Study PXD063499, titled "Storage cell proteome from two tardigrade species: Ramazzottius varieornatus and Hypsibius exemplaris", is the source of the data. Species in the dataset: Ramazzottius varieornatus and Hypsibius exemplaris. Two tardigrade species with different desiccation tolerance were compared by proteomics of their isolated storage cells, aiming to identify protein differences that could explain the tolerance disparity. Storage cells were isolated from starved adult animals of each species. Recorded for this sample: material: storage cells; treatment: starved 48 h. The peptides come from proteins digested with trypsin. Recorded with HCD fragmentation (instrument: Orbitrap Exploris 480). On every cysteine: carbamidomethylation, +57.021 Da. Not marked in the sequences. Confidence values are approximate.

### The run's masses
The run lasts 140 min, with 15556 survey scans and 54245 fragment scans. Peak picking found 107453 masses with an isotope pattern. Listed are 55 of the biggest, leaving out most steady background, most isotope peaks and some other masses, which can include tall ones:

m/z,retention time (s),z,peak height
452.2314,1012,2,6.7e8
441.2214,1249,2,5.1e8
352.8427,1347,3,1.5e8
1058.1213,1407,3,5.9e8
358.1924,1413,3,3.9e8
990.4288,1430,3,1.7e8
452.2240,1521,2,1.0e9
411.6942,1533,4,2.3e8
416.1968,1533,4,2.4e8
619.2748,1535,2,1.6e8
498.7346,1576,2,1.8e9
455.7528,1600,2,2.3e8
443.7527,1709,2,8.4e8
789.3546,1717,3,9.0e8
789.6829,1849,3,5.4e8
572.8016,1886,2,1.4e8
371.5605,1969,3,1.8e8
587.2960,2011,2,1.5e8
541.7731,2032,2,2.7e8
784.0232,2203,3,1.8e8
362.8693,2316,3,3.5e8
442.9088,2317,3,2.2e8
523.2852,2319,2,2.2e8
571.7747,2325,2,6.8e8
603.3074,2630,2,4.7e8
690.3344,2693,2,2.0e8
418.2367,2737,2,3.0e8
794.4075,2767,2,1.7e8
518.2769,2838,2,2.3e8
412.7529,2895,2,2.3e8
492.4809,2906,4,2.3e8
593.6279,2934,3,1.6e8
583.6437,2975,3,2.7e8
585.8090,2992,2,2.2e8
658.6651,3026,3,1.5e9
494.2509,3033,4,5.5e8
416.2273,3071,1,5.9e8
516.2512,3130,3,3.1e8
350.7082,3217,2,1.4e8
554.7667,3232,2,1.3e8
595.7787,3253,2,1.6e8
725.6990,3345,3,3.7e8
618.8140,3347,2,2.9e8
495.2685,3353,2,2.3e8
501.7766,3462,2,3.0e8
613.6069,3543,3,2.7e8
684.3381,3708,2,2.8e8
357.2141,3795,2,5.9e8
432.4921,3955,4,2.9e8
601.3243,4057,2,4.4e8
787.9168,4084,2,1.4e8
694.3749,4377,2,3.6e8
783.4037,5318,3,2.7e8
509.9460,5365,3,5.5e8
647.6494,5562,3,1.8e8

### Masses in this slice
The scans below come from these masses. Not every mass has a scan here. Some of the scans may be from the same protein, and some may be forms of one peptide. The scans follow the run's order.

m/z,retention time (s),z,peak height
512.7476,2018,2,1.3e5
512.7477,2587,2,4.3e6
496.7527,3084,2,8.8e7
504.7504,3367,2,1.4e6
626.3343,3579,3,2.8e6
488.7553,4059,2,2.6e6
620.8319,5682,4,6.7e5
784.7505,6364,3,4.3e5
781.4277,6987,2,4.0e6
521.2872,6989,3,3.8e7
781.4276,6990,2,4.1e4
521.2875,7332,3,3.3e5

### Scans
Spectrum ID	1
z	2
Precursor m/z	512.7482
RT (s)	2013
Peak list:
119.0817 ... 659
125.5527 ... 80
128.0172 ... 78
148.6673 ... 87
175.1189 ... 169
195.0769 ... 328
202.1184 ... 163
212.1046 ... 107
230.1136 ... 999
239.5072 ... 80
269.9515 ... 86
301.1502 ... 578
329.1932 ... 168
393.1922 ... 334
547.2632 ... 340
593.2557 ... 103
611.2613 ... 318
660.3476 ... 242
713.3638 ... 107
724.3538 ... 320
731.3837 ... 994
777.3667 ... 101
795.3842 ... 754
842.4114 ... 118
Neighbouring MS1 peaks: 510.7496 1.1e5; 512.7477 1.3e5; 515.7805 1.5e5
Ion assignments:
175.1189,y1
393.1922,y3
611.2613,y4
795.3842,y6
230.1136,b2
301.1502,b3
329.1932,y3-64
547.2632,y4-64
660.3476,y5-64
731.3837,y6-64
212.1046,b2-18
202.1184,a2
Interpretation: TQAIW[Dioxidation]AM[Oxidation]R, probability 0.90
From: Vitellogenin (RvY_01073-1, A0A1D1UL42)

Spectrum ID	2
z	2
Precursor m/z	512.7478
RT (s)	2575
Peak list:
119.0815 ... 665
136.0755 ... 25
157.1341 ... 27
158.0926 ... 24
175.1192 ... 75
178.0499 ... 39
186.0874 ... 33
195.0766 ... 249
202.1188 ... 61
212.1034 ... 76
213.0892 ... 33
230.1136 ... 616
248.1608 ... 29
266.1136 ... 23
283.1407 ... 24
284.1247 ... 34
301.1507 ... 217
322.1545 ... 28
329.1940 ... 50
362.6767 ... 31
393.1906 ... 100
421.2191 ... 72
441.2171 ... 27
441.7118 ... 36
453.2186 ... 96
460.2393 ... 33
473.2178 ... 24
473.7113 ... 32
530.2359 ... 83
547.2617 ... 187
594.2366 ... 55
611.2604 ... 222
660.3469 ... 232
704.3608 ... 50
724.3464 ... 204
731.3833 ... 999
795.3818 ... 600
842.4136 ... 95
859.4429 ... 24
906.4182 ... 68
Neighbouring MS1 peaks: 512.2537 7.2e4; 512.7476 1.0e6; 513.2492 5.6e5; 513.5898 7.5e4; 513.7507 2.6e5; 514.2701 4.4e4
Same precursor as scan 1, but 9 min later. Shared peaks include that scan's b2, b3, y1, y3, y4 and y6.
Ion assignments:
175.1192,y1
322.1545,y2
393.1906,y3
611.2604,y4
724.3464,y5
362.6767,y5^2
795.3818,y6
230.1136,b2
301.1507,b3
158.0926,y1-17
329.1940,y3-64
547.2617,y4-64
594.2366,y4-17
660.3469,y5-64
731.3833,y6-64
859.4429,y7-64
906.4182,y7-17
212.1034,b2-18
213.0892,b2-17
283.1407,b3-18
284.1247,b3-17
202.1188,a2
Interpretation: TQAIW[Dioxidation]AM[Oxidation]R, probability 0.90
From: Vitellogenin (RvY_01073-1, A0A1D1UL42)

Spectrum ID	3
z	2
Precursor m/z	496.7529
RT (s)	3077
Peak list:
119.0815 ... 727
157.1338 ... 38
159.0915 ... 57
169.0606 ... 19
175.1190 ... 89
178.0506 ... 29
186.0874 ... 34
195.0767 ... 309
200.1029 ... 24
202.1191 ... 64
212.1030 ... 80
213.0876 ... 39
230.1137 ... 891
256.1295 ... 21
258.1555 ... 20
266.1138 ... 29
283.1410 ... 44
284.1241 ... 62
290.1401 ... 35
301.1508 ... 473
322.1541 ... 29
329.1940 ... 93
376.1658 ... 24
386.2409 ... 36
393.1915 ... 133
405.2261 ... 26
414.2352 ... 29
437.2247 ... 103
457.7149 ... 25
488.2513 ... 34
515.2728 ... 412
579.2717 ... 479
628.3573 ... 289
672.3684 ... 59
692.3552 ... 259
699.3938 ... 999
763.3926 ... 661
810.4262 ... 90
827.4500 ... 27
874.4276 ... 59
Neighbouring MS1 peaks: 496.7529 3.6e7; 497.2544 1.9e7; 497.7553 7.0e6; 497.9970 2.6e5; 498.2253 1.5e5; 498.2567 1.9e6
Against scan 2, this peptide measures about 31.99 Da lighter. Shared peaks include scan 2's b2, b3, y1, y2 and y3. Shifted by that mass: that scan's y4 to 579.2717, y5 to 692.3552, y6 to 763.3926.
Ion assignments:
175.1190,y1
322.1541,y2
393.1915,y3
579.2717,y4
290.1401,y4^2
692.3552,y5
763.3926,y6
230.1137,b2
301.1508,b3
414.2352,b4
258.1555,y2-64
329.1940,y3-64
376.1658,y3-17
515.2728,y4-64
628.3573,y5-64
699.3938,y6-64
827.4500,y7-64
874.4276,y7-17
212.1030,b2-18
213.0876,b2-17
283.1410,b3-18
284.1241,b3-17
202.1191,a2
386.2409,a4
200.1029,int. QA
159.0915,immonium W
Interpretation: TQAIWAM[Oxidation]R, probability 0.99
From: Vitellogenin (RvY_01073-1, A0A1D1UL42)

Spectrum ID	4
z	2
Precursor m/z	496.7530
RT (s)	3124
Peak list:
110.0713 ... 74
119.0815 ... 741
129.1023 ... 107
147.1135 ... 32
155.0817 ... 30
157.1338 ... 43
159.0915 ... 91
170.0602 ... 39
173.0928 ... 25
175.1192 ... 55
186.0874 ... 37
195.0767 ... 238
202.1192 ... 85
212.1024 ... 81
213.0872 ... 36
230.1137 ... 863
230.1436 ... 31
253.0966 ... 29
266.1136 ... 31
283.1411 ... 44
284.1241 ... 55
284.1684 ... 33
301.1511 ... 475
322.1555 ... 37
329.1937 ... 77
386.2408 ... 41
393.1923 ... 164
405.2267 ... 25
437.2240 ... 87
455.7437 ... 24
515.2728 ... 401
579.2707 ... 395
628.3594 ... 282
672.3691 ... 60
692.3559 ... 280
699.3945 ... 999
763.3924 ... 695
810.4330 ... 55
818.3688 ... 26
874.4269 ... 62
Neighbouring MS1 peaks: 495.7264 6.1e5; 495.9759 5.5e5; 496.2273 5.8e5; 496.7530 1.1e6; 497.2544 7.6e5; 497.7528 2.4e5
The same precursor as scan 3. Shared peaks include that scan's b2, b3, y1, y2, y3, y4, y5 and y6.
Ion assignments:
175.1192,y1
322.1555,y2
393.1923,y3
579.2707,y4
692.3559,y5
763.3924,y6
230.1137,b2
301.1511,b3
329.1937,y3-64
515.2728,y4-64
628.3594,y5-64
699.3945,y6-64
874.4269,y7-17
212.1024,b2-18
213.0872,b2-17
283.1411,b3-18
284.1241,b3-17
202.1192,a2
159.0915,immonium W
Interpretation: TQAIWAM[Oxidation]R, probability 0.99
From: Vitellogenin (RvY_01073-1, A0A1D1UL42)

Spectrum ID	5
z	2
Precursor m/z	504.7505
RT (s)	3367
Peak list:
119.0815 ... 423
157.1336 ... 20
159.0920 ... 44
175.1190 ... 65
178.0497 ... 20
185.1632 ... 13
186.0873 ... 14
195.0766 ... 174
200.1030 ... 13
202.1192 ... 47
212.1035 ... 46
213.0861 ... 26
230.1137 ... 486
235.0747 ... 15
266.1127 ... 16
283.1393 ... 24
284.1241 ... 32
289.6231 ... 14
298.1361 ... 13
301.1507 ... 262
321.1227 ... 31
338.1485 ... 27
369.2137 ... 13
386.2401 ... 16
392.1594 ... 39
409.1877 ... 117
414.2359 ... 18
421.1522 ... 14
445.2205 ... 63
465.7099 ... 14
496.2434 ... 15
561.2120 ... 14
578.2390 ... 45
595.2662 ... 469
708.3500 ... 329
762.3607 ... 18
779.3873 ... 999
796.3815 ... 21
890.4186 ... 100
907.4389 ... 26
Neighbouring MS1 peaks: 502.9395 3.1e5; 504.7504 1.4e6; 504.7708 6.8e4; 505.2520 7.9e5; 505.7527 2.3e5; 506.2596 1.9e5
Compared with scan 2, the neutral mass is about 15.99 Da lighter. The peaks in common include that scan's b2, b3 and y1. Moved by the same mass: scan 2's y4 to 595.2662, y5 to 708.3500, y6 to 779.3873.
Ion assignments:
175.1190,y1
338.1485,y2
409.1877,y3
595.2662,y4
298.1361,y4^2
708.3500,y5
779.3873,y6
907.4389,y7
230.1137,b2
301.1507,b3
414.2359,b4
321.1227,y2-17
392.1594,y3-17
578.2390,y4-17
289.6231,y4-17^2
762.3607,y6-17
890.4186,y7-17
212.1035,b2-18
213.0861,b2-17
283.1393,b3-18
284.1241,b3-17
202.1192,a2
386.2401,a4
200.1030,int. QA
235.0747,int. AM[Dioxidation]
421.1522,int. WAM[Dioxidation]
159.0920,immonium W
Interpretation: TQAIWAM[Dioxidation]R, probability 0.90
From: Vitellogenin (RvY_01073-1, A0A1D1UL42)

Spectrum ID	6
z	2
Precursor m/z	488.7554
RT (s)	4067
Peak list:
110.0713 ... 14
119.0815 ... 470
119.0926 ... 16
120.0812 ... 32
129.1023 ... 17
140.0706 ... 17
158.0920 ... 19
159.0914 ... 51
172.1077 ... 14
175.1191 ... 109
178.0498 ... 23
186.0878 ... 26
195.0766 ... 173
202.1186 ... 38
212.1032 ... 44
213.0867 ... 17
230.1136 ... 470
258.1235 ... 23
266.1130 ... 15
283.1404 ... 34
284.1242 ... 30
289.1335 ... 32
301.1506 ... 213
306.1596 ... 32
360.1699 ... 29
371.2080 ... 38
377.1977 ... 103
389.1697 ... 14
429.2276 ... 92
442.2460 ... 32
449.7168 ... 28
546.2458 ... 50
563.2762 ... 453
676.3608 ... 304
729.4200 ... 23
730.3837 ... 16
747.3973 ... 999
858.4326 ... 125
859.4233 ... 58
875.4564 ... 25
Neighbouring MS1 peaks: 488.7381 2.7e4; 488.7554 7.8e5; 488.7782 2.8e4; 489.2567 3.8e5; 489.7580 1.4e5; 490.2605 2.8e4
Against scan 3, the neutral mass is about 16.00 Da lighter. Recurring here: that scan's b2, b3 and y1. Shifted by that mass: that scan's y2 to 306.1596, y3 to 377.1977, y4 to 563.2762, y5 to 676.3608, y6 to 747.3973.
Ion assignments:
175.1191,y1
306.1596,y2
377.1977,y3
563.2762,y4
676.3608,y5
747.3973,y6
875.4564,y7
230.1136,b2
301.1506,b3
158.0920,y1-17
289.1335,y2-17
360.1699,y3-17
546.2458,y4-17
858.4326,y7-17
212.1032,b2-18
213.0867,b2-17
283.1404,b3-18
284.1242,b3-17
202.1186,a2
258.1235,int. WA
371.2080,int. AIW
442.2460,int. AIWA
159.0914,immonium W
Interpretation: TQAIWAMR, probability 0.99
From: Vitellogenin (RvY_01073-1, A0A1D1UL42)

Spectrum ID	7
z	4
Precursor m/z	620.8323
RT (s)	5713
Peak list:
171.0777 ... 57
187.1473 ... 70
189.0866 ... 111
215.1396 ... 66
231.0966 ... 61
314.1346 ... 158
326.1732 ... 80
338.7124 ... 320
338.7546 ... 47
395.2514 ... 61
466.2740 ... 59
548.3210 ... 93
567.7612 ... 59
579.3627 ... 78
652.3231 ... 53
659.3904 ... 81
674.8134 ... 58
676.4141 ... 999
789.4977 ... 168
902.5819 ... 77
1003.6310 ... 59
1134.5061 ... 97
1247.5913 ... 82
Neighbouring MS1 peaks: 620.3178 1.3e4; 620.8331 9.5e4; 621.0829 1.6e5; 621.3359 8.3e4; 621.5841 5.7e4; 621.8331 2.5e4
Ion assignments:
466.2740,y3
579.3627,y4
676.4141,y5
338.7124,y5^2
789.4977,y6
395.2514,y6^2
902.5819,y7
1003.6310,y8
189.0866,b2
1134.5061,b10
567.7612,b10^2
1247.5913,b11
674.8134,b12^2
659.3904,y5-17
171.0777,b2-18
215.1396,int. IT
231.0966,int. TE
Interpretation: STEM[Oxidation]VARDVEITETLLPLYRK, probability 0.99
From: Vitellogenin (RvY_01073-1, A0A1D1UL42)

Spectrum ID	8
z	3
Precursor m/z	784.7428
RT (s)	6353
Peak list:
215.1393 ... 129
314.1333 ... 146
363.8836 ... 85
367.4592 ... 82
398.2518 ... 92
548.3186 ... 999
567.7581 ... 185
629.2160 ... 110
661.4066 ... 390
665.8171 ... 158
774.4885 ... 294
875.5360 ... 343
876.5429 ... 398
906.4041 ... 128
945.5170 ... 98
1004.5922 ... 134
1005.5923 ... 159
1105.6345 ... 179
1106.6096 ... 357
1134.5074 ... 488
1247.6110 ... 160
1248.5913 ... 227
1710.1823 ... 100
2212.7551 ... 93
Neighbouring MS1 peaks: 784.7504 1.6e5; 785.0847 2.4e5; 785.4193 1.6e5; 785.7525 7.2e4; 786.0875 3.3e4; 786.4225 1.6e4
Against scan 7, the neutral mass is about 128.09 Da lighter. The peaks in common include that scan's b10, b10^2 and b11. Moved by the same mass: scan 7's y5 to 548.3186 (y4 here), y6 to 661.4066 (y5 here), y7 to 774.4885 (y6 here), y8 to 875.5360 (y7 here).
Ion assignments:
548.3186,y4
661.4066,y5
774.4885,y6
875.5360,y7
1004.5922,y8
1105.6345,y9
906.4041,b8
1134.5074,b10
567.7581,b10^2
1247.6110,b11
665.8171,b12-18^2
215.1393,int. IT
1005.5923,y8 13C
Interpretation: STEM[Oxidation]VARDVEITETLLPLYR, probability 0.90
From: Vitellogenin (RvY_01073-1, A0A1D1UL42)

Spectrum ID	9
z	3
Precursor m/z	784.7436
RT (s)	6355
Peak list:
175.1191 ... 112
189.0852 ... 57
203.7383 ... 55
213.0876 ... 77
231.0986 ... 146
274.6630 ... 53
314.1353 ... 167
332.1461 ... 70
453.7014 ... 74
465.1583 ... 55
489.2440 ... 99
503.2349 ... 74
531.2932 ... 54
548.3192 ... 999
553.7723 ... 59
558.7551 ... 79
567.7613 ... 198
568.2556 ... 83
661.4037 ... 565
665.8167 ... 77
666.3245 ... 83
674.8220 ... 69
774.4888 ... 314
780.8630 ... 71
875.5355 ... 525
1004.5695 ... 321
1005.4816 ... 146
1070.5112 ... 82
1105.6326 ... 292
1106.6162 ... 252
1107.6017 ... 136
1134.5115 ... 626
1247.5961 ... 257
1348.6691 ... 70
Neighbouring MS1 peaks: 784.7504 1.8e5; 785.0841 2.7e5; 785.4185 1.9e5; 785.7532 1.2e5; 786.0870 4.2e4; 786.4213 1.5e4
The same precursor as scan 8 and at about the same time. Shared peaks include scan 8's b10^2, b11, y4, y5, y6, y7, y8 and y9.
Ion assignments:
175.1191,y1
548.3192,y4
274.6630,y4^2
661.4037,y5
774.4888,y6
875.5355,y7
1004.5695,y8
1105.6326,y9
189.0852,b2
465.1583,b4
453.7014,b8^2
1005.4816,b9
503.2349,b9^2
1134.5115,b10
567.7613,b10^2
1247.5961,b11
674.8220,b12^2
531.2932,y4-17
1070.5112,b10-64
558.7551,b10-18^2
665.8167,b12-18^2
780.8630,b14-18^2
213.0876,int. TE-18
231.0986,int. TE
314.1353,int. TET-18
332.1461,int. TET
666.3245,b12-18^2 13C
Interpretation: STEM[Oxidation]VARDVEITETLLPLYR, probability 0.99
From: Vitellogenin (RvY_01073-1, A0A1D1UL42)

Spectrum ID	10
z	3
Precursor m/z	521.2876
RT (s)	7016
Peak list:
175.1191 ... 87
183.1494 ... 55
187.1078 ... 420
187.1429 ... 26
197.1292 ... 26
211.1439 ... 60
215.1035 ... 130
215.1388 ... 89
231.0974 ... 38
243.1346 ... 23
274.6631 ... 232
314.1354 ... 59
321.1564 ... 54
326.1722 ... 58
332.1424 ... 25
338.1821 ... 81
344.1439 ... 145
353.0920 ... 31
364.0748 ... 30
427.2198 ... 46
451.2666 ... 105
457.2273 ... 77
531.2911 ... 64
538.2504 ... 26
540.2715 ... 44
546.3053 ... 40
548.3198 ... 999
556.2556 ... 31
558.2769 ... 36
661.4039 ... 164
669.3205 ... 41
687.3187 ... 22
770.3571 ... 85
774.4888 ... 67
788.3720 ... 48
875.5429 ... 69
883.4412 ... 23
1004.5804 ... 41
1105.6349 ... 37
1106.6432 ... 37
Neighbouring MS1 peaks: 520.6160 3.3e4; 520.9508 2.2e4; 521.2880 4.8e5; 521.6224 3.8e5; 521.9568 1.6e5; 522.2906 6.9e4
Relative to scan 8, this peptide measures about 790.37 Da lighter. Recurring here: that scan's y4, y5, y6, y7, y8 and y9. Moved by the same mass: that scan's b10 to 344.1439 (b3 here).
Ion assignments:
175.1191,y1
338.1821,y2
451.2666,y3
548.3198,y4
274.6631,y4^2
661.4039,y5
774.4888,y6
875.5429,y7
1004.5804,y8
1105.6349,y9
215.1035,b2
344.1439,b3
457.2273,b4
558.2769,b5
687.3187,b6
788.3720,b7
321.1564,y2-17
531.2911,y4-17
540.2715,b5-18
770.3571,b7-18
883.4412,b8-18
187.1078,a2
183.1494,int. LP-28
187.1429,int. IT-28
197.1292,int. IT-18
211.1439,int. LP
215.1388,int. IT
231.0974,int. TE
243.1346,int. EI
1106.6432,y9 13C
Interpretation: DVEITETLLPLYR, probability 0.99
From: Vitellogenin (RvY_01073-1, A0A1D1UL42)

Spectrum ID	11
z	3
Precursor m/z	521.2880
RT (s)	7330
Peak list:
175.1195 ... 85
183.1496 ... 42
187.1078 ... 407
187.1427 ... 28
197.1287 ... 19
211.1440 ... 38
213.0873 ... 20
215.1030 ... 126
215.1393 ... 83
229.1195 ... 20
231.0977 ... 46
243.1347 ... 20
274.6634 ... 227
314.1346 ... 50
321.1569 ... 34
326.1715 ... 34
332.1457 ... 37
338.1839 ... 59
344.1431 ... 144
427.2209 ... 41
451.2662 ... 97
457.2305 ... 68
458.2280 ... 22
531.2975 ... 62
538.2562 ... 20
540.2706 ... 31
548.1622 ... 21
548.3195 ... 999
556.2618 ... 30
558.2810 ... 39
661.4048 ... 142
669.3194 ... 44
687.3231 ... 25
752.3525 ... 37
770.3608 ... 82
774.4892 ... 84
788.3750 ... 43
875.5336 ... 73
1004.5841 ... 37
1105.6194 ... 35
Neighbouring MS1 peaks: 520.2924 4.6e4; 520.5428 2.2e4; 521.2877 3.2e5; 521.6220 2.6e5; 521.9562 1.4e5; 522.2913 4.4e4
Same precursor as scan 10, but 5 min later. Recurring here: that scan's y3, y4, y4^2, y5, y6, y7, y8 and y9.
Ion assignments:
175.1195,y1
338.1839,y2
451.2662,y3
548.3195,y4
274.6634,y4^2
661.4048,y5
774.4892,y6
875.5336,y7
1004.5841,y8
1105.6194,y9
215.1030,b2
344.1431,b3
457.2305,b4
558.2810,b5
687.3231,b6
788.3750,b7
321.1569,y2-17
531.2975,y4-17
540.2706,b5-18
669.3194,b6-18
770.3608,b7-18
187.1078,a2
183.1496,int. LP-28
187.1427,int. IT-28
197.1287,int. IT-18
211.1440,int. LP
213.0873,int. TE-18
215.1393,int. IT
229.1195,int. VE
231.0977,int. TE
243.1347,int. EI
314.1346,int. TET-18
332.1457,int. TET
Interpretation: DVEITETLLPLYR, probability 0.99
From: Vitellogenin (RvY_01073-1, A0A1D1UL42)

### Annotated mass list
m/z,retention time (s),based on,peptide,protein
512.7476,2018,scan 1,TQAIW[Dioxidation]AM[Oxidation]R,Vitellogenin (A0A1D1UL42)
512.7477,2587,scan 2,TQAIW[Dioxidation]AM[Oxidation]R,Vitellogenin (A0A1D1UL42)
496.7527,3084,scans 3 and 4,TQAIWAM[Oxidation]R,Vitellogenin (A0A1D1UL42)
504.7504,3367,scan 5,TQAIWAM[Dioxidation]R,Vitellogenin (A0A1D1UL42)
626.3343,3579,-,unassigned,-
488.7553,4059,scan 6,TQAIWAMR,Vitellogenin (A0A1D1UL42)
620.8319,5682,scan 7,STEM[Oxidation]VARDVEITETLLPLYRK,Vitellogenin (A0A1D1UL42)
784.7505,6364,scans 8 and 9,STEM[Oxidation]VARDVEITETLLPLYR,Vitellogenin (A0A1D1UL42)
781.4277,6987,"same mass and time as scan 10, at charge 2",DVEITETLLPLYR,Vitellogenin (A0A1D1UL42)
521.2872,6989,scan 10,DVEITETLLPLYR,Vitellogenin (A0A1D1UL42)
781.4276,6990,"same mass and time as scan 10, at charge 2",DVEITETLLPLYR,Vitellogenin (A0A1D1UL42)
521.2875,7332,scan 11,DVEITETLLPLYR,Vitellogenin (A0A1D1UL42)

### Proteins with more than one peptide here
- Scans 1, 2, 3, 4, 5, 6, 7, 8, 9, 10 and 11: 4 peptides of Vitellogenin (RvY_01073-1, A0A1D1UL42). These scans cover residues 668-696 of its 1785 residues.